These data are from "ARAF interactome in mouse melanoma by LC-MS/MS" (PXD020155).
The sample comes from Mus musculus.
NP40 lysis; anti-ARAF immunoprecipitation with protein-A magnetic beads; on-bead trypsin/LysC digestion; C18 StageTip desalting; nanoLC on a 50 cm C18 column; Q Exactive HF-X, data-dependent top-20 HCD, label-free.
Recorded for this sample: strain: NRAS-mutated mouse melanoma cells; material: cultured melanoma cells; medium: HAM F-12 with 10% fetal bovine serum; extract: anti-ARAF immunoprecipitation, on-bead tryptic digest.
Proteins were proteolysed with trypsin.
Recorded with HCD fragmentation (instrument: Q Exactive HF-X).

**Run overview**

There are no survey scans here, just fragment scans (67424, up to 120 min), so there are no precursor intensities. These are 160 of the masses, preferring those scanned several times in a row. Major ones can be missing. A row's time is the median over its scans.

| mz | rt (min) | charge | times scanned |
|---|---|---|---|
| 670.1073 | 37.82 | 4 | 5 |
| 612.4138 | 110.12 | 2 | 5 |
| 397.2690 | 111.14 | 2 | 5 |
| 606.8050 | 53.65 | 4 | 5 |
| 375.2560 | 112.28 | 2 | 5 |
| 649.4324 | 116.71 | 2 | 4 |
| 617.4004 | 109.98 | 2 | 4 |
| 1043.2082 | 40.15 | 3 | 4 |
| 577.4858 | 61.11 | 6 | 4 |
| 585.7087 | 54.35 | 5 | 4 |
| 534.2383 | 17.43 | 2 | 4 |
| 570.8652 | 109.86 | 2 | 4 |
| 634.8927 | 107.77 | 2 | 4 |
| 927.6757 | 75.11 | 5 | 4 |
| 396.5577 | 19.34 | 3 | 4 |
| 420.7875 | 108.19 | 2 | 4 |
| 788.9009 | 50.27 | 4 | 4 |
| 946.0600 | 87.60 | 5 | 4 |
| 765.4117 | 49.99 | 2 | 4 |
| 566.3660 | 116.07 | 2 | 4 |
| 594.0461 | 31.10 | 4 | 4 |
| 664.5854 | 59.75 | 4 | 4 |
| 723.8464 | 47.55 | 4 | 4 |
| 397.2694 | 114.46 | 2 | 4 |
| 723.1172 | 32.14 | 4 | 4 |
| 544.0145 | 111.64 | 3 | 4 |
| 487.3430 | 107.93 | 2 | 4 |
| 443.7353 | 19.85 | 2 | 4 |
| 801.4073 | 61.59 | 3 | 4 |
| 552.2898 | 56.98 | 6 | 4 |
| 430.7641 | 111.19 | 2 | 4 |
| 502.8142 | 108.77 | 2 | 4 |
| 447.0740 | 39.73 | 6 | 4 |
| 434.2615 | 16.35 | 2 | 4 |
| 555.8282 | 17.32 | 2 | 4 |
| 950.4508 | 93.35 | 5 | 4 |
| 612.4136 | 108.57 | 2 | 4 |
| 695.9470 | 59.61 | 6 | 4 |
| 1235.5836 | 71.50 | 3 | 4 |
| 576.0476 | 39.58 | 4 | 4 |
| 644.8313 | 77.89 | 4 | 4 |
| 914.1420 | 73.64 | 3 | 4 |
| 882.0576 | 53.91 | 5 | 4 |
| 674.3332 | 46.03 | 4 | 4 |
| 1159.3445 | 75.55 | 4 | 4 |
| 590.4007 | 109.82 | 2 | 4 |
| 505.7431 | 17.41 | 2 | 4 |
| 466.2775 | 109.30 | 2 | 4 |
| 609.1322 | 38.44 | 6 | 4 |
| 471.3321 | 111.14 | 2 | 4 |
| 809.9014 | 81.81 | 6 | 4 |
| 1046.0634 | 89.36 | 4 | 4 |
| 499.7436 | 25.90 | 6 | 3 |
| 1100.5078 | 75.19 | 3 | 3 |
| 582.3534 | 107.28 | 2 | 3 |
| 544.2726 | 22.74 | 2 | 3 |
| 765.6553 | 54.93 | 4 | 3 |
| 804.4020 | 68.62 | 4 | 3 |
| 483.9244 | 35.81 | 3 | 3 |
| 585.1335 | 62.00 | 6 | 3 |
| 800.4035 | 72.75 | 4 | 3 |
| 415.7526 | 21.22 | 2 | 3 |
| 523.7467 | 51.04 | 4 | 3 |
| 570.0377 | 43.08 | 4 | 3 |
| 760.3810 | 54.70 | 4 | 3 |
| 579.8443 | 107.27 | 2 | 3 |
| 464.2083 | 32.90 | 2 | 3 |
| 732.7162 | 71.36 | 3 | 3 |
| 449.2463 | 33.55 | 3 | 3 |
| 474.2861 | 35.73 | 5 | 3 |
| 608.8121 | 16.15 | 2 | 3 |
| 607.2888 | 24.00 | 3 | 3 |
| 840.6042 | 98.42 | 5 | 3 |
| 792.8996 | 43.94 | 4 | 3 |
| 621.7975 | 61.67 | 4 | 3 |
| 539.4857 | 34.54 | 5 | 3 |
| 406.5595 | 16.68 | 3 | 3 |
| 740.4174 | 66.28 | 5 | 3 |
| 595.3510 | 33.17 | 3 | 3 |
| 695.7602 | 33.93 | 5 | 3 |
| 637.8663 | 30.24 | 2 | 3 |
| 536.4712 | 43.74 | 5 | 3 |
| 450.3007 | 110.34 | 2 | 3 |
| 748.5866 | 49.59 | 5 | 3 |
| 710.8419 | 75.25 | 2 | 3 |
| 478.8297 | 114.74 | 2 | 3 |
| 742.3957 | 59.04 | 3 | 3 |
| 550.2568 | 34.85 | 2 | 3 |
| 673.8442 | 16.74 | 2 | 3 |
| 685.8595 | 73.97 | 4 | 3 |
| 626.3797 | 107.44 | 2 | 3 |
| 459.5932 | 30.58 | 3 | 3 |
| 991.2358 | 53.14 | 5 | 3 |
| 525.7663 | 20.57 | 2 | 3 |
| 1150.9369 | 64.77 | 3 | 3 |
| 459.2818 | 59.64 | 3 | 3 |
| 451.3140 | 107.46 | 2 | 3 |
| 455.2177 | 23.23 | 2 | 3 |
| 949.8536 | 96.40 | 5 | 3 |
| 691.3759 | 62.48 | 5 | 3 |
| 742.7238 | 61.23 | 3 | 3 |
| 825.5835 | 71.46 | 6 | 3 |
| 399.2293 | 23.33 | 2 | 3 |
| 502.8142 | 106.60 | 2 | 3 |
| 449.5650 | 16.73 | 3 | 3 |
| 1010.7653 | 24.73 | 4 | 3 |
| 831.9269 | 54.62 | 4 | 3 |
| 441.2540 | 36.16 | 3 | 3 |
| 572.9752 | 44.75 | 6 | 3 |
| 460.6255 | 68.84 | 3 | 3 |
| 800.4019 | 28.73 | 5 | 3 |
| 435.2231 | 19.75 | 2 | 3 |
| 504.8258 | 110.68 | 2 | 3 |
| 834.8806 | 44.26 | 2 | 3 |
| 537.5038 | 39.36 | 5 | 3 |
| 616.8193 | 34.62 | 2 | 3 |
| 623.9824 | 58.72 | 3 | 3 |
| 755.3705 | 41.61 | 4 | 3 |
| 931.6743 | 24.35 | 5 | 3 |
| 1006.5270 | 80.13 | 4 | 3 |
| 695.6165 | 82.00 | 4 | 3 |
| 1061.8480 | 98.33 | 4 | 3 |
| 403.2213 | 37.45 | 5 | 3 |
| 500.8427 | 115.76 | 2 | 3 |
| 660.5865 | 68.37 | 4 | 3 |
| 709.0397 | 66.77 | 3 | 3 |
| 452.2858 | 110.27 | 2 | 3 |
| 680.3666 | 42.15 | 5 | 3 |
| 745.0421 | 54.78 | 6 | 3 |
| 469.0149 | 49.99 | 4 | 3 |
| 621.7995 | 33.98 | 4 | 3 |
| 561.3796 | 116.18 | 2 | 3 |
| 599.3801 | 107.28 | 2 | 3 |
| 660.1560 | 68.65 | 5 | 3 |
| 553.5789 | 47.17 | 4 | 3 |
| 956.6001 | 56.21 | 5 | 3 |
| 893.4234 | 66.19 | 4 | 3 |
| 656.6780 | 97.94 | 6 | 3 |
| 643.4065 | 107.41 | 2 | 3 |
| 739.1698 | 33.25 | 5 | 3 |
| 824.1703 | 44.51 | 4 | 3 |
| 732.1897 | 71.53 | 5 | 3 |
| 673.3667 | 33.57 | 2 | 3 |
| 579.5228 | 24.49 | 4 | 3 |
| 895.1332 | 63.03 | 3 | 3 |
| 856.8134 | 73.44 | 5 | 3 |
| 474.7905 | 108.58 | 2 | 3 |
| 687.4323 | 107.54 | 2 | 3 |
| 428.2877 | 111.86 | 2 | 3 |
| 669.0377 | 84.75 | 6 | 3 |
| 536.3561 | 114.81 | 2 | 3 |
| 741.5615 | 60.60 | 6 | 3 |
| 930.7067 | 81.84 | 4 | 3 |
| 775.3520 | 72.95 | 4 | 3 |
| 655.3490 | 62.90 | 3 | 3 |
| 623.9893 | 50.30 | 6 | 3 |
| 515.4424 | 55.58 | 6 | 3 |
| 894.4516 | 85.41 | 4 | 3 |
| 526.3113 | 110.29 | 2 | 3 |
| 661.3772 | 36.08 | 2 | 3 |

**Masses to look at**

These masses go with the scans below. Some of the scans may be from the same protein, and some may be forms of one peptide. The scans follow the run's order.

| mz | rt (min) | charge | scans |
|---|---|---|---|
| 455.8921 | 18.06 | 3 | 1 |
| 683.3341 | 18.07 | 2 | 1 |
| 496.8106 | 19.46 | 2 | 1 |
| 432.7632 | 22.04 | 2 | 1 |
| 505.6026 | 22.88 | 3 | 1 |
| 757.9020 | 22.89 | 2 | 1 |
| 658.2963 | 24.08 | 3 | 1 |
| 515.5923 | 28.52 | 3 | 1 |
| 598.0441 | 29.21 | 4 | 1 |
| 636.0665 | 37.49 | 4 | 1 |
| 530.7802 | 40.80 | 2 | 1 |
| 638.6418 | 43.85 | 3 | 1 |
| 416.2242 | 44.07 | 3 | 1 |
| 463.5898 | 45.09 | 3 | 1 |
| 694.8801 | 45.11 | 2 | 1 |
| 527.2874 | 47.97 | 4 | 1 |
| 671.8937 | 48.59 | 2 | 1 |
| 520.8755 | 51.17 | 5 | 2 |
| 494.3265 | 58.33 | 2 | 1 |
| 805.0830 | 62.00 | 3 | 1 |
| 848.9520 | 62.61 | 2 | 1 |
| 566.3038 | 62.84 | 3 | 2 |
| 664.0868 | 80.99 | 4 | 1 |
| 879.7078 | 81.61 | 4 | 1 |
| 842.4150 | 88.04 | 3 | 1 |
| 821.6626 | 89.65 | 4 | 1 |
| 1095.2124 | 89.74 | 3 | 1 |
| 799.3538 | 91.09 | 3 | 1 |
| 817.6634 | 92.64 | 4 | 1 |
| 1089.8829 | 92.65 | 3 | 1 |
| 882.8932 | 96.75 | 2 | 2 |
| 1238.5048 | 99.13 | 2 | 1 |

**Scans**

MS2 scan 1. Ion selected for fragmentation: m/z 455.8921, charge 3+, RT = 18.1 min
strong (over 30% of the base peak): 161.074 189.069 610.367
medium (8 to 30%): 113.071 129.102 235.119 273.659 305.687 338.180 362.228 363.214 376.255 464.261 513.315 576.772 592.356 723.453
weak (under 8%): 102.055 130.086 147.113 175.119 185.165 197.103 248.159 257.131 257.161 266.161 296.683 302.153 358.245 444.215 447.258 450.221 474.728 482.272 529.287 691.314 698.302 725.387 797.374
Peaks accounted for:
y1 +R 175.119
y5++ 273.659
y6++ +E 338.180
y9++ +GSE 474.728
y11++ +GF 576.772
b7 691.314
y5-NH3 529.287
b2-NH3 197.103
immonium E 102.055
Candidates, best first:
1. GRGFGSEEGSRAR (0.90)
Source protein: RNA-binding protein 8A (Rbm8a, Q9CWZ3)

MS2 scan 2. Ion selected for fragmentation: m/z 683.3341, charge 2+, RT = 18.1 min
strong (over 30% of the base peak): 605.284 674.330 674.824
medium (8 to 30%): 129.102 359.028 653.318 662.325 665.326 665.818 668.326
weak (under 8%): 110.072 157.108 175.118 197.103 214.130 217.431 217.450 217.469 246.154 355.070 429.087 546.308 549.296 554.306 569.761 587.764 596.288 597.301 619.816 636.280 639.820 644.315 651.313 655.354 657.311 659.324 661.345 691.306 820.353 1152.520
Peaks accounted for:
y1 +R 175.118
y2 +A 246.154
y5 +GSR 546.308
y11 1152.520
b2 +GR 214.130
b7 691.306
b8 +E 820.353
b12++ 596.288
y1-H2O 157.108
b2-NH3 197.103
b12-NH3++ 587.764
prec-H2O++ 674.330
prec-NH3++ 674.824
Candidates, best first:
1. GRGFGSEEGSRAR (0.90)
Source protein: RNA-binding protein 8A (Rbm8a, Q9CWZ3)

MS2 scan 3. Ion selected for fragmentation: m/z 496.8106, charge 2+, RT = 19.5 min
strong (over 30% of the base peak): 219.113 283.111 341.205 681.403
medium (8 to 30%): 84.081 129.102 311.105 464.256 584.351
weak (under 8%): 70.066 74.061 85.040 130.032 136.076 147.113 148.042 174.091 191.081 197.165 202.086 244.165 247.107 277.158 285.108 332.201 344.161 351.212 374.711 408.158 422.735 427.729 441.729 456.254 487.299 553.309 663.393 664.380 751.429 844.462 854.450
Peaks accounted for:
y1 +K 147.113
y6 751.429
y1-H2O 129.102
immonium K-NH3 84.081
immonium Y 136.076
Candidates, best first:
1. KLIYEKAK (0.90)
Source protein: Large ribosomal subunit protein uL30 (Rpl7, P14148)
Further peaks fit a co-eluting peptide: M[+15.9949]YPPRSPK, charge 2, m/z 496.26; its peaks: y2 244.165, b2 311.105, b3 408.158, y4 487.299, y5 584.351, y6 681.403, y7 844.462

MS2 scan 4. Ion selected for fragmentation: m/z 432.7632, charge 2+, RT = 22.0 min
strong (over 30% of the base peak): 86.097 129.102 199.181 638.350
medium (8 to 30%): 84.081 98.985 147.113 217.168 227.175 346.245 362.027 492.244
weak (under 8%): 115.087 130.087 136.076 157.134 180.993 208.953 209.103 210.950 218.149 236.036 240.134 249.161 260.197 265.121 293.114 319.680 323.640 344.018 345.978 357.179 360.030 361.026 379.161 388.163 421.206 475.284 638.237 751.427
Peaks accounted for:
y1 +K 147.113
y2 +A 218.149
y3 +K 346.245
y4 +E 475.284
y5 +Y 638.350
y5++ 319.680
y6 +I 751.427
b2 +LI 227.175
y1-H2O 129.102
y1-NH3 130.087
a2 199.181
YE internal 293.114
YEK internal 421.206
YEKA internal 492.244
immonium K-NH3 84.081
immonium L/I 86.097
immonium Y 136.076
Candidates, best first:
1. LIYEKAK (0.99)
Source protein: Large ribosomal subunit protein uL30 (Rpl7, P14148)

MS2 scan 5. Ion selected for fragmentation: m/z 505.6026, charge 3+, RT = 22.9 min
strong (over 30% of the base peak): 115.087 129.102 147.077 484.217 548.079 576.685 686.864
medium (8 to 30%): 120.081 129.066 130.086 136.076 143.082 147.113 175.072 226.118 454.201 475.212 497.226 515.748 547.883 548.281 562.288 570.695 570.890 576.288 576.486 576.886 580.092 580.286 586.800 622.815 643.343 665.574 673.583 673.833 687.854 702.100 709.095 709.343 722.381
Peaks accounted for:
y1 +K 147.113
y10++ 586.800
y11++ +L 643.343
y12++ +S 686.864
y13++ +A 722.381
b2 +AA 143.082
y1-H2O 129.102
y1-NH3 130.086
a2 115.087
Candidates, best first:
1. AASLTEDRGRDPVK (0.90)
Source protein: Eukaryotic translation initiation factor 4 gamma 1 (Eif4g1, Q6NZJ6)

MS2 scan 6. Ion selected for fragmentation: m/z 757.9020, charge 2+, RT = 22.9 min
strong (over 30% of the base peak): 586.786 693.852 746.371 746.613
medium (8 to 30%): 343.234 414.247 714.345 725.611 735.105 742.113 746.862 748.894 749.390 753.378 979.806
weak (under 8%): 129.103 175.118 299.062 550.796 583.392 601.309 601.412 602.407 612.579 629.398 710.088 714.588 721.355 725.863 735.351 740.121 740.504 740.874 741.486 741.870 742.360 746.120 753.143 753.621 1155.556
Peaks accounted for:
y3 +PVK 343.234
y7++ 414.247
b11++ 586.786
y1-H2O 129.103
b11-NH3 1155.556
prec-H2O++ 748.894
prec-NH3++ 749.390
Candidates, best first:
1. AASLTEDRGRDPVK (0.60)
2. anything else (0.40)
Source protein: Eukaryotic translation initiation factor 4 gamma 1 (Eif4g1, Q6NZJ6), if the peptide is right

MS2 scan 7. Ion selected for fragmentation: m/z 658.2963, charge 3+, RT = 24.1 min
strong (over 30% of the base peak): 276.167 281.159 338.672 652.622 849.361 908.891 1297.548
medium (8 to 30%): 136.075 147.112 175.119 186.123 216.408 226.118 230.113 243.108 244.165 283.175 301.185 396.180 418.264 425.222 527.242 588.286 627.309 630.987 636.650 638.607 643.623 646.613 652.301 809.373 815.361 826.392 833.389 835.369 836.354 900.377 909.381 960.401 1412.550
Peaks accounted for:
y1 +R 175.119
y2 +T 276.167
y4++ +RE 281.159
y5++ +D 338.672
y16++ 908.891
b4 425.222
b5 +Y 588.286
b8 +TSG 833.389
b10++ +YG 527.242
b12 +ED 1297.548
b15++ +DRE 849.361
y8-NH3 960.401
y16-NH3++ 900.377
prec-NH3+++ 652.622
immonium Y 136.075
Candidates, best first:
1. RGPNYTSGYGEDDRETR (0.99)
Source protein: Isoform G of RNA-binding protein FXR1 (Fxr1, Q61584-7)

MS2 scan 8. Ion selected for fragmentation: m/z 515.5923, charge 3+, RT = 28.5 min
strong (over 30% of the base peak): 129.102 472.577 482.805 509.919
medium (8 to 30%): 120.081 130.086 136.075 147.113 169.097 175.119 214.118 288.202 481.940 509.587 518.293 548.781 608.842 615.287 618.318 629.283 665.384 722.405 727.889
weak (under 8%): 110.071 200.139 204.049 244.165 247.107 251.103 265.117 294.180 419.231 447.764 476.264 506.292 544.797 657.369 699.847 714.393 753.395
Peaks accounted for:
y1 +R 175.119
y2 +I 288.202
y4 +TE 518.293
y6++ +YR 419.231
y8++ +QM 548.781
y10+++ +YR 472.577
b9++ 629.283
y5-NH3 657.369
y9-NH3++ 618.318
y10-NH3++ 699.847
a2 265.117
prec-H2O+++ 509.587
prec-NH3+++ 509.919
immonium Y 136.075
Candidates, best first:
1. EYRQMYRTEIR (0.99)
Source protein: Large ribosomal subunit protein uL30 (Rpl7, P14148)

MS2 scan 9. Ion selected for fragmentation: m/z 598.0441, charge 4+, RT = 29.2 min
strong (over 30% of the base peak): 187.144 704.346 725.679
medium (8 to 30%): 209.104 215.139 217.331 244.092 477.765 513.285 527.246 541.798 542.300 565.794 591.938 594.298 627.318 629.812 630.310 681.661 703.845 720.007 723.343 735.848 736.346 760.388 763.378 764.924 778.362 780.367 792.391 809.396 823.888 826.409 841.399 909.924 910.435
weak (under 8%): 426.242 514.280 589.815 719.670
Peaks accounted for:
y13++ 841.399
y14++ +H 909.924
y17+++ +DQI 725.679
y18+++ +I 763.378
b2 +TI 215.139
y13-CH4SO++ 809.396
a2 187.144
Candidates, best first:
1. TIDQIHKEAEM[+15.9949]EEHREHIK (0.60)
2. anything else (0.40)
Source protein: Eukaryotic translation initiation factor 4 gamma 1 (Eif4g1, Q6NZJ6), if the peptide is right

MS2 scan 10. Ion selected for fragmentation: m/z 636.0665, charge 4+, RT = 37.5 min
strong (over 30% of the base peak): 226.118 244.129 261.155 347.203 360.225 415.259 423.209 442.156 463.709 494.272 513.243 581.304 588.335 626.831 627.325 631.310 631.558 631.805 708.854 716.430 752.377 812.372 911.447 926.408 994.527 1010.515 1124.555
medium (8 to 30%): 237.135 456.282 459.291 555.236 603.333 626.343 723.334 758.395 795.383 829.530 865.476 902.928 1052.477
Peaks accounted for: no ion series assigned
Candidates, best first: no reliable match
Several fragments fit a peptide of similar m/z: ERHPGSFDVVHVKDANGNSFATR, charge 4, m/z 635.81; its peaks: y3 347.203, b3 423.209, y4 494.272, y5 581.304, b8 926.408, y10 1052.477, b10 1124.555

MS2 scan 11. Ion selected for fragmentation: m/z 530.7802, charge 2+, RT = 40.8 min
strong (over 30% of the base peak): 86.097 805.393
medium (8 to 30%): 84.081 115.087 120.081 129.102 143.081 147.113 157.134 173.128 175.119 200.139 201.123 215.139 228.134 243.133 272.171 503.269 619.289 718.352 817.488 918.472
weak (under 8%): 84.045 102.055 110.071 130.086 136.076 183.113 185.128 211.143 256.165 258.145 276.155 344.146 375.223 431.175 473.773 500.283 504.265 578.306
Peaks accounted for:
y1 +K 147.113
y2 +E 276.155
y3 +V 375.223
y4 +E 504.265
y5 +D 619.289
y7 +SV 805.393
y8 +L 918.472
b2 +AA 143.081
b3 +L 256.165
y1-H2O 129.102
y1-NH3 130.086
y2-H2O 258.145
a2 115.087
AL-CO internal 157.134
LS-CO internal 173.128
LS-H2O internal 183.113
AL internal 185.128
LS internal 201.123
VDE internal 344.146
SVDE internal 431.175
immonium E-H2O 84.045
immonium K-NH3 84.081
immonium L/I 86.097
immonium E 102.055
Candidates, best first:
1. AALSVDEVEK (0.99)
Source protein: Eukaryotic translation initiation factor 4 gamma 1 (Eif4g1, Q6NZJ6)

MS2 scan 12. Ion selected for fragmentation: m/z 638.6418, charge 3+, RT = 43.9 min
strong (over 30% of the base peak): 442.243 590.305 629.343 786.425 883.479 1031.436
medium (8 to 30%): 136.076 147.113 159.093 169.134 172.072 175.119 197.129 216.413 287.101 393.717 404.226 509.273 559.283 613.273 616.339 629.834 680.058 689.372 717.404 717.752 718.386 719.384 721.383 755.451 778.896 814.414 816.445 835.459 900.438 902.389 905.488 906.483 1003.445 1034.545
Peaks accounted for:
y1 +R 175.119
y4 +TGA 404.226
y5 +W 590.305
y6 +V 689.372
y7 +P 786.425
y7++ 393.717
y8 +P 883.479
y8++ 442.243
y13++ 721.383
y14++ +D 778.896
y15++ +A 814.414
y17++ +GD 900.438
b3 +GGG 172.072
b4 +D 287.101
b10 902.389
b11 +E 1031.436
b13++ +PP 613.273
a11 1003.445
PV-CO internal 169.134
PV internal 197.129
immonium W 159.093
Candidates, best first:
1. GGGDADTRATEPPVWTGAR (0.99)
Source protein: a variant or close relative of Serine/threonine-protein phosphatase PGAM5, mitochondrial (Pgam5, Q8BX10)

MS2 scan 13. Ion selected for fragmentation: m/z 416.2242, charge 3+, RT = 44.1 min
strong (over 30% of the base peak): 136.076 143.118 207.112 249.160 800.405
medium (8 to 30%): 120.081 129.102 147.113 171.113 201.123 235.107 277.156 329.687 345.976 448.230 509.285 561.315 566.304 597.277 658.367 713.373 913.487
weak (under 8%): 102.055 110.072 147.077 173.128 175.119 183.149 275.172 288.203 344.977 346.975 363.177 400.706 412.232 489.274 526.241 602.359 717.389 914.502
Peaks accounted for:
y1 +K 147.113
y3 +AG 275.172
y4 +H 412.232
y5 +P 509.285
y6 +G 566.304
y7 +F 713.373
y8 +S 800.405
y8++ 400.706
y9 +I 913.487
b2 +VA 171.113
y1-H2O 129.102
a2 143.118
IS-CO internal 173.128
IS internal 201.123
AY-CO internal 207.112
AY internal 235.107
YI-CO internal 249.160
YI internal 277.156
GPHA internal 363.177
immonium H 110.072
immonium F 120.081
immonium Y 136.076
Candidates, best first:
1. VAYISFGPHAGK (0.99)
Source protein: Large ribosomal subunit protein eL14 (Rpl14, Q9CR57)

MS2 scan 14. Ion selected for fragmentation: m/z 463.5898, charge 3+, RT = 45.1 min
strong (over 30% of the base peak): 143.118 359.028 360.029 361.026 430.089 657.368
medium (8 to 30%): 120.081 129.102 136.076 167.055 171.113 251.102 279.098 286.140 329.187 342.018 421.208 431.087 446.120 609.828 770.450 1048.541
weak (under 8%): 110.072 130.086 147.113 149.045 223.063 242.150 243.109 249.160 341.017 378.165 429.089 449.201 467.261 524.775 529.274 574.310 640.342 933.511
Peaks accounted for:
y1 +K 147.113
y5 657.368
y5++ 329.187
y6 +L 770.450
y7 +Y 933.511
y7++ 467.261
y8 +D 1048.541
y8++ 524.775
y9++ +V 574.310
y10++ +A 609.828
b2 +GI 171.113
b3 +A 242.150
y1-H2O 129.102
y1-NH3 130.086
y5-NH3 640.342
a2 143.118
DY-CO internal 251.102
DY internal 279.098
AVD internal 286.140
VDY internal 378.165
AVDY internal 449.201
immonium Y 136.076
Candidates, best first:
1. GIAVDYLPERQK (0.99)
Source protein: Prolyl 4-hydroxylase subunit alpha-1 (P4ha1, Q60715)

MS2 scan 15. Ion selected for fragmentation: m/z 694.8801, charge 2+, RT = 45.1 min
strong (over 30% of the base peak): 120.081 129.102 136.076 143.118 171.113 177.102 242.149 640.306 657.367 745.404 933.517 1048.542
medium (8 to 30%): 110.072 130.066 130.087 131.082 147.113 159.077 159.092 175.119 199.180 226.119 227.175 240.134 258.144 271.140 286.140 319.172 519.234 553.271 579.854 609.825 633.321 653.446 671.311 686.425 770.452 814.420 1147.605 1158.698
Same neutral mass as scan 14, in a different charge state and at about the same time. Shared peaks include that scan's b2, b3, y1, y5, y6, y7, y8 and y10++.
Peaks accounted for:
y1 +K 147.113
y5 657.367
y6 +L 770.452
y7 +Y 933.517
y8 +D 1048.542
y9 +V 1147.605
y10++ +A 609.825
b2 +GI 171.113
b3 +A 242.149
y1-H2O 129.102
y1-NH3 130.087
y2-NH3 258.144
a2 143.118
AVD internal 286.140
immonium Y 136.076
Candidates, best first:
1. GIAVDYLPERQK (0.99)
Source protein: Prolyl 4-hydroxylase subunit alpha-1 (P4ha1, Q60715)

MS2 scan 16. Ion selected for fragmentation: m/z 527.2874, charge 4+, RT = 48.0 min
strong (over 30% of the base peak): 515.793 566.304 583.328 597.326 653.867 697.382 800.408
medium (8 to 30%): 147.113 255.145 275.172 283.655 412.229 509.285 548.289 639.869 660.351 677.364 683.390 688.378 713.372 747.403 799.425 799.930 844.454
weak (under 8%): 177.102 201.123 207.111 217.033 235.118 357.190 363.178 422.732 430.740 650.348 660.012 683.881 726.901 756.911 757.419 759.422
Relative to scan 13, the neutral mass is about 859.47 Da heavier. The peaks in common include that scan's y1, y3, y4, y5, y6, y7 and y8.
Peaks accounted for:
y1 +K 147.113
y3 +AG 275.172
y4 +H 412.229
y5 +P 509.285
y5++ 255.145
y6 +G 566.304
y6++ 283.655
y7 +F 713.372
y7++ 357.190
y8 +S 800.408
y16++ 844.454
b4 548.289
b7++ +VGR 430.740
b9++ +VA 515.793
b10++ +Y 597.326
b11++ +I 653.867
b12++ +S 697.382
b14++ +FG 799.425
b12-H2O++ 688.378
IS internal 201.123
PH internal 235.118
GPHA internal 363.178
b14++ 13C 799.930
Candidates, best first:
1. RYVEVGRVAYISFGPHAGK (0.99)
Source protein: Large ribosomal subunit protein eL14 (Rpl14, Q9CR57)

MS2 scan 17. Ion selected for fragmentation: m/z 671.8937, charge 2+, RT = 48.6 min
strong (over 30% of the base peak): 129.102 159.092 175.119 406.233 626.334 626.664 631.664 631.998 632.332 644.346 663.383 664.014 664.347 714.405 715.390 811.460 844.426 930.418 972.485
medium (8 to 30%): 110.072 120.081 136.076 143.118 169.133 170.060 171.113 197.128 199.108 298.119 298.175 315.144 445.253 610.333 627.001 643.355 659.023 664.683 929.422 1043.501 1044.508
Peaks accounted for:
y1 +R 175.119
prec-NH3++ 663.383
Candidates, best first:
1. RIALTDNSLIAR (0.60)
2. anything else (0.40)
Source protein: Large ribosomal subunit protein uL30 (Rpl7, P14148), if the peptide is right

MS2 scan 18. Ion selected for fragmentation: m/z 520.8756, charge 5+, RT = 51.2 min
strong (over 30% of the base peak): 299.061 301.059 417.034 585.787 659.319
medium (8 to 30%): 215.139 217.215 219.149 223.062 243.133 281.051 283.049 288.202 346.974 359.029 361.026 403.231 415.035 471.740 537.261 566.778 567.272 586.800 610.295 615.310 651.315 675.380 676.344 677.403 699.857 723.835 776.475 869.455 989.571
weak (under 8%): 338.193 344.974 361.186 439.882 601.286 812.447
Peaks accounted for:
y6 675.380
y6++ 338.193
y7 +H 812.447
y8 +G 869.455
y11++ +GFV 586.800
y13++ +PE 699.857
b9-NH3++ 471.740
Candidates, best first:
1. LDRLTSTATKDPEGFVGHPVNAFK (0.60)
2. anything else (0.40)
Source protein: Prolyl 4-hydroxylase subunit alpha-1 (P4ha1, Q60715), if the peptide is right

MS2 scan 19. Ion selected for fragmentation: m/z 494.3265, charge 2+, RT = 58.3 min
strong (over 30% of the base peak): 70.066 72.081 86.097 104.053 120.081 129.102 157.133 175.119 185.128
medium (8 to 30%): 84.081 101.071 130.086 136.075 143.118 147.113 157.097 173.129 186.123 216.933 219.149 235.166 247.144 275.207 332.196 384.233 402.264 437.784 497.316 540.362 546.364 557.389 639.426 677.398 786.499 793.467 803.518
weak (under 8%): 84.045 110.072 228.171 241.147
Peaks accounted for:
y1 +R 175.119
y4 +IRI 557.389
y6 +FV 803.518
y6++ 402.264
y7++ +A 437.784
b2 +LA 185.128
b3 +F 332.196
y4-NH3 540.362
y5-NH3 639.426
y6-NH3 786.499
a2 157.133
FV-CO internal 219.149
FV internal 247.144
immonium V 72.081
immonium L/I 86.097
immonium F 120.081
Candidates, best first:
1. LAFVIRIR (0.99)
Source protein: Large ribosomal subunit protein uL30 (Rpl7, P14148)
Further peaks fit a co-eluting peptide: LNRLPAAGVGDMVMATVKK, charge 4, m/z 493.53; its peaks: y1 147.113, y2 275.207, b3 384.233, b4 497.316, y6 677.398, b8 793.467

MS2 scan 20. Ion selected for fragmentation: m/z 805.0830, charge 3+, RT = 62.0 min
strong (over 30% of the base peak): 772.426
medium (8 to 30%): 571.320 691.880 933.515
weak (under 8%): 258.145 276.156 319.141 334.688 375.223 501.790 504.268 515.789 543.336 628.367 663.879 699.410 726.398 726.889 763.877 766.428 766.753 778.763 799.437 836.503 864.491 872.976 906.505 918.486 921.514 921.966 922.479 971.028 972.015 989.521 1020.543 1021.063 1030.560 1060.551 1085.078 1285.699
Relative to scan 11, this peptide measures about 1352.68 Da heavier. Shared peaks include that scan's y2, y3, y4 and y8.
Peaks accounted for:
y2 +EK 276.156
y3 +V 375.223
y4 +E 504.268
y8 918.486
y9 +A 989.521
y10 +A 1060.551
y12 +PK 1285.699
y13++ +P 691.880
y17++ 921.966
b5 571.320
b6++ +P 334.688
b8 +PV 864.491
y2-H2O 258.145
y14-H3PO4++ 726.398
y17-H3PO4++ 872.976
b9-H3PO4 933.515
b10-H3PO4 1030.560
b10-H3PO4++ 515.789
b12-H3PO4++ 628.367
b13-H3PO4++ 663.879
b18-H3PO4++ 906.505
b19-H3PO4++ 971.028
b21-H3PO4++ 1085.078
a8 836.503
prec-H3PO4+++ 772.426
Candidates, best first:
1. REATLPPVS[+79.9663]PPKAALSVDEVEK (0.99)
Source protein: Eukaryotic translation initiation factor 4 gamma 1 (Eif4g1, Q6NZJ6)

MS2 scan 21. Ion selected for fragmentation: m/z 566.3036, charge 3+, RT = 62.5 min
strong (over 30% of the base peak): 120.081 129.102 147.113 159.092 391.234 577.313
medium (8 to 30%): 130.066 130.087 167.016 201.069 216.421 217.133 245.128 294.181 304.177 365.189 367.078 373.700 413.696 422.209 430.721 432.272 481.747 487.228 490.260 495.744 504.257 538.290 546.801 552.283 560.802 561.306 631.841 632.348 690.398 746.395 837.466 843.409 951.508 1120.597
Peaks accounted for:
y1 +K 147.113
y2 +F 294.181
y3 +P 391.234
y4 +W 577.313
y5 +L 690.398
y6 +F 837.466
y7 +N 951.508
b2 +RF 304.177
b3 +K 432.272
b5 +EA 632.348
b6 +N 746.395
b6++ 373.700
b7++ +N 430.721
b8++ +F 504.257
b9 +L 1120.597
b9++ 560.802
y1-H2O 129.102
y1-NH3 130.087
b6-NH3++ 365.189
b7-NH3 843.409
b7-NH3++ 422.209
b8-NH3++ 495.744
b9-NH3++ 552.283
PF-CO internal 217.133
PF internal 245.128
immonium F 120.081
immonium W 159.092
Candidates, best first:
1. RFKEANNFLWPFK (0.99)
Source protein: Large ribosomal subunit protein uL30 (Rpl7, P14148)

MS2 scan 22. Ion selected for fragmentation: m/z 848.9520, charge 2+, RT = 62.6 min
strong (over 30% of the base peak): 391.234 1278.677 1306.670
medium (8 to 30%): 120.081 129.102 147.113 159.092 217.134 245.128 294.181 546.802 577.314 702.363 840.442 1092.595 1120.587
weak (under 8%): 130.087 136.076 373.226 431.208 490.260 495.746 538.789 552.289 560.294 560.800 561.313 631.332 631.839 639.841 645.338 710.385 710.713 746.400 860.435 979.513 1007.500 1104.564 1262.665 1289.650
Same neutral mass as scan 21, in a different charge state and at about the same time. Shared peaks include scan 21's b6, b9, b9++, y1, y2, y3 and y4.
Peaks accounted for:
y1 +K 147.113
y2 +F 294.181
y3 +P 391.234
y4 +W 577.314
b4 561.313
b6 +AN 746.400
b7 +N 860.435
b8 +F 1007.500
b9 +L 1120.587
b9++ 560.800
b10 +W 1306.670
b11++ +P 702.363
y1-H2O 129.102
y1-NH3 130.087
y3-H2O 373.226
y4-NH3 560.294
b8-NH3++ 495.746
b9-NH3++ 552.289
b10-NH3 1289.650
a8 979.513
a9 1092.595
a10 1278.677
prec-NH3++ 840.442
PF-CO internal 217.134
PF internal 245.128
WPF internal 431.208
immonium F 120.081
immonium W 159.092
Candidates, best first:
1. RFKEANNFLWPFK (0.99)
Source protein: Large ribosomal subunit protein uL30 (Rpl7, P14148)

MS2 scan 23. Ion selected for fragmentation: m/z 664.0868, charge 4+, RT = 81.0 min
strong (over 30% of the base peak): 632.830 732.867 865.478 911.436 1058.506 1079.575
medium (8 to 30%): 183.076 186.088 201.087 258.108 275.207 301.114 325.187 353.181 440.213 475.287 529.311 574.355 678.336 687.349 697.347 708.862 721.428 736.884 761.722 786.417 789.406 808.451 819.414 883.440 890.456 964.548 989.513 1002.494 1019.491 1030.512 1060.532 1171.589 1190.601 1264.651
Peaks accounted for:
y2 +KK 275.207
y4 +AE 475.287
y5 +V 574.355
y6 +F 721.428
y7 +S 808.451
y8 +G 865.478
y9 +V 964.548
y10 +D 1079.575
y12 +GQ 1264.651
y12++ 632.830
y13++ +E 697.347
y14++ +A 732.867
y15++ +L 789.406
y20+++ 761.722
b2 +EA 201.087
b3 +G 258.108
y11-NH3 1190.601
b2-H2O 183.076
b4-H2O 353.181
b5-H2O 440.213
b8-H2O 911.436
b9-H2O 1058.506
b10-H2O 1171.589
GQ internal 186.088
GQD internal 301.114
Candidates, best first:
1. EAGLSWREFLAEGQDVGSFVAEKK (0.99)
Source protein: Eukaryotic translation initiation factor 4 gamma 1 (Eif4g1, Q6NZJ6)

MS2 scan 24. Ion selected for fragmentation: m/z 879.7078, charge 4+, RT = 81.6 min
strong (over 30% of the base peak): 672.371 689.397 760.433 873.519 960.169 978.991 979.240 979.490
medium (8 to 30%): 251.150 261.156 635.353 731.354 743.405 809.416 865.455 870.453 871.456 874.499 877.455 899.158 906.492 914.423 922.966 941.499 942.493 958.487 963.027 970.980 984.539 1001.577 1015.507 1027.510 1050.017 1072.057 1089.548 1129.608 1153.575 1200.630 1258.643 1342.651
Peaks accounted for:
y6 689.397
y7 +A 760.433
y8 +I 873.519
y9 +Q 1001.577
y13++ 743.405
b15++ 865.455
b16++ +D 922.966
b17++ +A 958.487
b18++ +N 1015.507
b19++ +L 1072.057
y6-NH3 672.371
y9-NH3 984.539
y17-NH3++ 941.499
Candidates, best first:
1. LLKDGGSNQRVFDWIDANLNEQQIASNTLVR at M+1 (0.90)
Source protein: Eukaryotic translation initiation factor 4 gamma 1 (Eif4g1, Q6NZJ6)

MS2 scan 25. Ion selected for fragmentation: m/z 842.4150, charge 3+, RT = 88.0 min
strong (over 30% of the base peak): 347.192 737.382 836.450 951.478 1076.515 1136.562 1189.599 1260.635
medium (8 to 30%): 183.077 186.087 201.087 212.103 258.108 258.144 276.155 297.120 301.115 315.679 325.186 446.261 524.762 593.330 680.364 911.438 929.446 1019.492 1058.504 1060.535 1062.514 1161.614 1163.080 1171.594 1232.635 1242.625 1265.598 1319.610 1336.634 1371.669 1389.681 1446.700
Compared with scan 23, the neutral mass is about 128.09 Da lighter. Recurring here: scan 23's b2 and b3. Shifted by that mass: scan 23's y4 to 347.192 (y3 here), y5 to 446.261 (y4 here), y6 to 593.330 (y5 here), y7 to 680.364 (y6 here), y8 to 737.382 (y7 here).
Peaks accounted for:
y2 +EK 276.155
y3 +A 347.192
y4 +V 446.261
y5 +F 593.330
y6 +S 680.364
y7 +G 737.382
y8 +V 836.450
y9 +D 951.478
y11 +GQ 1136.562
y12 +E 1265.598
y13 +A 1336.634
y21++ 1163.080
b2 +EA 201.087
b3 +G 258.108
b8 929.446
b9 +F 1076.515
b10 +L 1189.599
b11 +A 1260.635
b12 +E 1389.681
b13 +G 1446.700
y2-H2O 258.144
y10-NH3 1062.514
y13-NH3 1319.610
b2-H2O 183.077
b8-H2O 911.438
b9-H2O 1058.504
b10-H2O 1171.594
b11-H2O 1242.625
b12-H2O 1371.669
a11 1232.635
GQ internal 186.087
GQD internal 301.115
Candidates, best first:
1. EAGLSWREFLAEGQDVGSFVAEK (0.99)
Source protein: Eukaryotic translation initiation factor 4 gamma 1 (Eif4g1, Q6NZJ6)

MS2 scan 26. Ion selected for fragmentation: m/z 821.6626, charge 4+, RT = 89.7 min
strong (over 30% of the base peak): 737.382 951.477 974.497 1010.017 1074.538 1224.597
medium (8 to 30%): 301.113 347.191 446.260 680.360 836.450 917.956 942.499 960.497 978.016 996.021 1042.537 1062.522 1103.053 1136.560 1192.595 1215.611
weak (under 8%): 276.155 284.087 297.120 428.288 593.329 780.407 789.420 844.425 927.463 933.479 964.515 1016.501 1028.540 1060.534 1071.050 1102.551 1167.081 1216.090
Against scan 25, the neutral mass is about 758.40 Da heavier. Shared peaks include that scan's y3, y4, y5, y6, y7, y8, y9 and y11. Moved by the same mass: scan 25's b3 to 1016.501 (b9 here).
Peaks accounted for:
y2 +EK 276.155
y3 +A 347.191
y4 +V 446.260
y5 +F 593.329
y6 +S 680.360
y7 +G 737.382
y8 +V 836.450
y9 +D 951.477
y11 +GQ 1136.560
b9 1016.501
b14++ 844.425
b15++ +F 917.956
b16++ +L 974.497
b17++ +A 1010.017
b18++ +E 1074.538
b19++ +G 1103.053
b20++ +Q 1167.081
b21++ +D 1224.597
b21-NH3++ 1216.090
GQD internal 301.113
Candidates, best first:
1. VGM[+15.9949]LWREAGLSWREFLAEGQDVGSFVAEK (0.98)
Source protein: Eukaryotic translation initiation factor 4 gamma 1 (Eif4g1, Q6NZJ6)

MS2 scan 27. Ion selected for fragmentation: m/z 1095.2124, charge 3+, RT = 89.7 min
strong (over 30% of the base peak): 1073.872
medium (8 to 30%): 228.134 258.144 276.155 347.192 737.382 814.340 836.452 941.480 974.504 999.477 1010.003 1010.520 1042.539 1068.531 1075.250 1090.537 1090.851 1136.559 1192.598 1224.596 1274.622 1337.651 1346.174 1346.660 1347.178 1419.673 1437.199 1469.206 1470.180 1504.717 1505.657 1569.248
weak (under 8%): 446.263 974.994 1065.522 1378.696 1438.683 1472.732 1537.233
The same neutral mass as scan 26, at another charge and at about the same time. Shared peaks include that scan's b17++, b21++, y2, y3, y4, y7, y8 and y11.
Peaks accounted for:
y2 +EK 276.155
y3 +A 347.192
y4 +V 446.263
y7 +GSF 737.382
y8 +V 836.452
y11 +GQD 1136.559
y17++ 941.480
b16++ 974.504
b17++ +A 1010.003
b21++ 1224.596
b24++ +VGS 1346.174
b25++ +F 1419.673
b26++ +V 1469.206
b27++ +A 1504.717
b28++ +E 1569.248
y2-H2O 258.144
b9-NH3 999.477
b18-H2O++ 1065.522
b24-NH3++ 1337.651
prec-CH4SO+++ 1073.872
Candidates, best first:
1. VGM[+15.9949]LWREAGLSWREFLAEGQDVGSFVAEK (0.90)
Source protein: Eukaryotic translation initiation factor 4 gamma 1 (Eif4g1, Q6NZJ6)

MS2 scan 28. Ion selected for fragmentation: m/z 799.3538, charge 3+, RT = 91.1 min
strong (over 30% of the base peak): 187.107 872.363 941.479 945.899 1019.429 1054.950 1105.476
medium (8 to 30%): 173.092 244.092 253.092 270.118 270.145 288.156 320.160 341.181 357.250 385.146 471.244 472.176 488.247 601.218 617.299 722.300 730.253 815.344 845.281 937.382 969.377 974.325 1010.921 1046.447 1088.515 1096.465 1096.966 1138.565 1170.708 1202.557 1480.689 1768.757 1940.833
Peaks accounted for:
y2 +HN 270.118
y3 +D 385.146
y4 +S 472.176
y5 +E 601.218
y6 +E 730.253
y7 +D 845.281
y8 +E 974.325
y12++ 722.300
y13++ +W 815.344
y14++ +N 872.363
y15++ +F 945.899
y16++ +F 1019.429
y17++ +A 1054.950
y18++ +T 1105.476
b2 +SV 187.107
b3 +T 288.156
y2-NH3 253.092
y15-NH3++ 937.382
y16-NH3++ 1010.921
y17-NH3++ 1046.447
y18-H2O++ 1096.465
y18-NH3++ 1096.966
b3-H2O 270.145
b4-H2O 341.181
b5-H2O 488.247
TA internal 173.092
TAF internal 320.160
Candidates, best first:
1. SVTAFFNWLREAEDEESDHN (0.99)
Source protein: Eukaryotic translation initiation factor 4 gamma 1 (Eif4g1, Q6NZJ6)

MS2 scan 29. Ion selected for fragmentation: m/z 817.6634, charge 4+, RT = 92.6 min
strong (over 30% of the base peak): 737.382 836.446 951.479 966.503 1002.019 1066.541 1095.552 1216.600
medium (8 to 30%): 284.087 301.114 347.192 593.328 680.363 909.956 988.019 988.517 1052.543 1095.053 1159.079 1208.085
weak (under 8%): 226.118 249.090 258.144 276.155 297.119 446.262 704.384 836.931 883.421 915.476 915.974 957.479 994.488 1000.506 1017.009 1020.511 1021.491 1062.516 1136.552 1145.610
Relative to scan 27, this peptide measures about 15.99 Da lighter. Shared peaks include that scan's y2, y3, y4, y7, y8 and y11. Moved by the same mass, divided by the ion's charge: that scan's b16++ to 966.503, b17++ to 1002.019, b21++ to 1216.600.
Peaks accounted for:
y2 +EK 276.155
y3 +A 347.192
y4 +V 446.262
y5 +F 593.328
y6 +S 680.363
y7 +G 737.382
y8 +V 836.446
y9 +D 951.479
y11 +GQ 1136.552
b9 1000.506
b15++ 909.956
b16++ +L 966.503
b17++ +A 1002.019
b18++ +E 1066.541
b19++ +G 1095.053
b20++ +Q 1159.079
b21++ +D 1216.600
y2-H2O 258.144
y10-NH3 1062.516
b21-NH3++ 1208.085
GQD internal 301.114
b19++ 13C 1095.552
Candidates, best first:
1. VGMLWREAGLSWREFLAEGQDVGSFVAEK (0.99)
Source protein: Eukaryotic translation initiation factor 4 gamma 1 (Eif4g1, Q6NZJ6)

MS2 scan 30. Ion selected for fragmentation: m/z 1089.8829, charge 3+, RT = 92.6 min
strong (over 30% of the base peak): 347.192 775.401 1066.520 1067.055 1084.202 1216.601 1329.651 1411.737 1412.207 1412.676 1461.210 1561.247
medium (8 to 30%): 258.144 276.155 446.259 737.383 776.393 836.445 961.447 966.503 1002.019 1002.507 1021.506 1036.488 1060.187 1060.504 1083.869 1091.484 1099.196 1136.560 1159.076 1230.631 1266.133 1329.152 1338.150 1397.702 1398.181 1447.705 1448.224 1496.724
The same neutral mass as scan 29, in a different charge state and at about the same time. Shared peaks include scan 29's b20++, b21++, y2, y3, y4, y7, y8 and y11.
Peaks accounted for:
y2 +EK 276.155
y3 +A 347.192
y4 +V 446.259
y7 +GSF 737.383
y8 +V 836.445
y11 +GQD 1136.560
b16++ 966.503
b17++ +A 1002.019
b18++ +E 1066.520
b20++ +GQ 1159.076
b21++ +D 1216.601
b22++ +V 1266.133
b24++ +GS 1338.150
b26++ +FV 1461.210
b27++ +A 1496.724
b28++ +E 1561.247
y2-H2O 258.144
b24-H2O++ 1329.152
b24-NH3++ 1329.651
prec-H2O+++ 1083.869
prec-NH3+++ 1084.202
Candidates, best first:
1. VGMLWREAGLSWREFLAEGQDVGSFVAEK (0.90)
Source protein: Eukaryotic translation initiation factor 4 gamma 1 (Eif4g1, Q6NZJ6)

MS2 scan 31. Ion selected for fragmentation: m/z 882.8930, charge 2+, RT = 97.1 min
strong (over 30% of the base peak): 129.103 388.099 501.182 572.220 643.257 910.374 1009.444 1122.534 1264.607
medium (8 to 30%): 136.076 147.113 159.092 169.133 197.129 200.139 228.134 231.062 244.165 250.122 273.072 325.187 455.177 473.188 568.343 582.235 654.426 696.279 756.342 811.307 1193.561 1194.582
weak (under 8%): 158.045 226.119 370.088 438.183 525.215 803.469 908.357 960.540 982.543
Peaks accounted for:
y1 +K 147.113
y2 +C 250.122
y4 +GM 438.183
y5 +S 525.215
y6 +G 582.235
y7 +N 696.279
y8 +D 811.307
y9 +V 910.374
y10 +V 1009.444
y11 +L 1122.534
y12 +A 1193.561
y13 +A 1264.607
b1 +[+42.0106]-D 158.045
b2 +D 273.072
b3 +D 388.099
b4 +I 501.182
b5 +A 572.220
b6 +A 643.257
b7 +L 756.342
y1-H2O 129.103
b3-H2O 370.088
a4 473.188
DD internal 231.062
Candidates, best first:
1. [+42.0106]-DDDIAALVVDNGSGMCK (0.99)
Source protein: Actin, cytoplasmic 1 (Actb, P60710)

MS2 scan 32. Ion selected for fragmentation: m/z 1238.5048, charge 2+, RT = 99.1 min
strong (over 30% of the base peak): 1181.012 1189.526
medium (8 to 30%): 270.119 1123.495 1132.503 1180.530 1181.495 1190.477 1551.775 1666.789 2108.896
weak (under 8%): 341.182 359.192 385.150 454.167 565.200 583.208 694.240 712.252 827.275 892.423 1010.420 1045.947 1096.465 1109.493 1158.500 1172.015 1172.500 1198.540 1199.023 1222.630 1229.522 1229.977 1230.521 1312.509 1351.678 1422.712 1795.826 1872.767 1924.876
Peaks accounted for:
y2 +HN 270.119
y3 +D 385.150
b4 359.192
b10 1222.630
b11 +E 1351.678
b12 +A 1422.712
b13 +E 1551.775
b14 +D 1666.789
b15 +E 1795.826
b16 +E 1924.876
b19++ +S[+79.9663]DH 1172.500
y4-H3PO4 454.167
y5-H3PO4 583.208
y6-H3PO4 712.252
y7-H3PO4 827.275
y11-H3PO4 1312.509
y15-H3PO4 1872.767
y16-H3PO4++ 1010.420
y17-H3PO4++ 1045.947
y18-H3PO4++ 1096.465
b4-H2O 341.182
b18-H3PO4 2108.896
b19-H3PO4++ 1123.495
prec-H3PO4++ 1189.526
prec-H2O++ 1229.522
prec-NH3++ 1229.977
Candidates, best first:
1. SVTAFFNWLREAEDEES[+79.9663]DHN (0.98)
Source protein: Eukaryotic translation initiation factor 4 gamma 1 (Eif4g1, Q6NZJ6)

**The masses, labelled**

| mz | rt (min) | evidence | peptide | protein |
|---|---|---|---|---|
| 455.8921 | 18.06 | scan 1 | GRGFGSEEGSRAR | Rbm8a |
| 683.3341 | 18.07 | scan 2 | GRGFGSEEGSRAR | Rbm8a |
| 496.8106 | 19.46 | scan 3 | KLIYEKAK | Rpl7 |
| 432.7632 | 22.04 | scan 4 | LIYEKAK | Rpl7 |
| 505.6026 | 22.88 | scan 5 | AASLTEDRGRDPVK | Eif4g1 |
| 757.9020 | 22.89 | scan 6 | AASLTEDRGRDPVK (uncertain) | Eif4g1, if the peptide is right |
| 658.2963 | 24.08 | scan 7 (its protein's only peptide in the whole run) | RGPNYTSGYGEDDRETR | Fxr1 (rests on one peptide) |
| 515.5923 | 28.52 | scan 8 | EYRQMYRTEIR | Rpl7 |
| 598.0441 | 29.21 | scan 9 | TIDQIHKEAEM[+15.9949]EEHREHIK (uncertain) | Eif4g1, if the peptide is right |
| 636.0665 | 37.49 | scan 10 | unknown | - |
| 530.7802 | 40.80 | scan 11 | AALSVDEVEK | Eif4g1 |
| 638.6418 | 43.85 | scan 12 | GGGDADTRATEPPVWTGAR | a variant or close relative of Pgam5 |
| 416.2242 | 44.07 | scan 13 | VAYISFGPHAGK | Rpl14 |
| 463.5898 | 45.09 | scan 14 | GIAVDYLPERQK | P4ha1 |
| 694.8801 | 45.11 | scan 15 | GIAVDYLPERQK | P4ha1 |
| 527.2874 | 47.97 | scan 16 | RYVEVGRVAYISFGPHAGK | Rpl14 |
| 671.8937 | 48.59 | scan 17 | RIALTDNSLIAR (uncertain) | Rpl7, if the peptide is right |
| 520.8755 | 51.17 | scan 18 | LDRLTSTATKDPEGFVGHPVNAFK (uncertain) | P4ha1, if the peptide is right |
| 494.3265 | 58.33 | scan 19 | LAFVIRIR | Rpl7 |
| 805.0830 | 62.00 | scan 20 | REATLPPVS[+79.9663]PPKAALSVDEVEK | Eif4g1 |
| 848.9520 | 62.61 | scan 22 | RFKEANNFLWPFK | Rpl7 |
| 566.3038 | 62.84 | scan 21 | RFKEANNFLWPFK | Rpl7 |
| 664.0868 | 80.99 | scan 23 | EAGLSWREFLAEGQDVGSFVAEKK | Eif4g1 |
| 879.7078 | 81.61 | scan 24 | LLKDGGSNQRVFDWIDANLNEQQIASNTLVR at M+1 | Eif4g1 |
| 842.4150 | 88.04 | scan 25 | EAGLSWREFLAEGQDVGSFVAEK | Eif4g1 |
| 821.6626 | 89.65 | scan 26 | VGM[+15.9949]LWREAGLSWREFLAEGQDVGSFVAEK | Eif4g1 |
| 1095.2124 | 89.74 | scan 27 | VGM[+15.9949]LWREAGLSWREFLAEGQDVGSFVAEK | Eif4g1 |
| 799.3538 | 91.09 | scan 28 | SVTAFFNWLREAEDEESDHN | Eif4g1 |
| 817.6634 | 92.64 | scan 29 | VGMLWREAGLSWREFLAEGQDVGSFVAEK | Eif4g1 |
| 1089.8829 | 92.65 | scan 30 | VGMLWREAGLSWREFLAEGQDVGSFVAEK | Eif4g1 |
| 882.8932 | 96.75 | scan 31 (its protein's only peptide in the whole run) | [+42.0106]-DDDIAALVVDNGSGMCK | Actb (rests on one peptide) |
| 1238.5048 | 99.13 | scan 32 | SVTAFFNWLREAEDEES[+79.9663]DHN | Eif4g1 |

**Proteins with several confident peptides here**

- Scans 3, 4, 8, 19, 21 and 22: 5 peptides of Large ribosomal subunit protein uL30 (Rpl7, P14148). These scans cover residues 70-77, 82-92, 111-118 and 222-234 of its 270 residues. Scan 17 may belong here too.
- Scans 5, 11, 20, 23, 24, 25, 26, 27, 28, 29, 30 and 32: 8 peptides of Eukaryotic translation initiation factor 4 gamma 1 (Eif4g1, Q6NZJ6). These scans cover residues 1209-1244, 1392-1421, 1450-1480 and 1581-1600 of its 1600 residues. Scans 6 and 9 may belong here too.
- Scans 13 and 16: 2 peptides of Large ribosomal subunit protein eL14 (Rpl14, Q9CR57). These scans cover residues 5-23 of its 217 residues.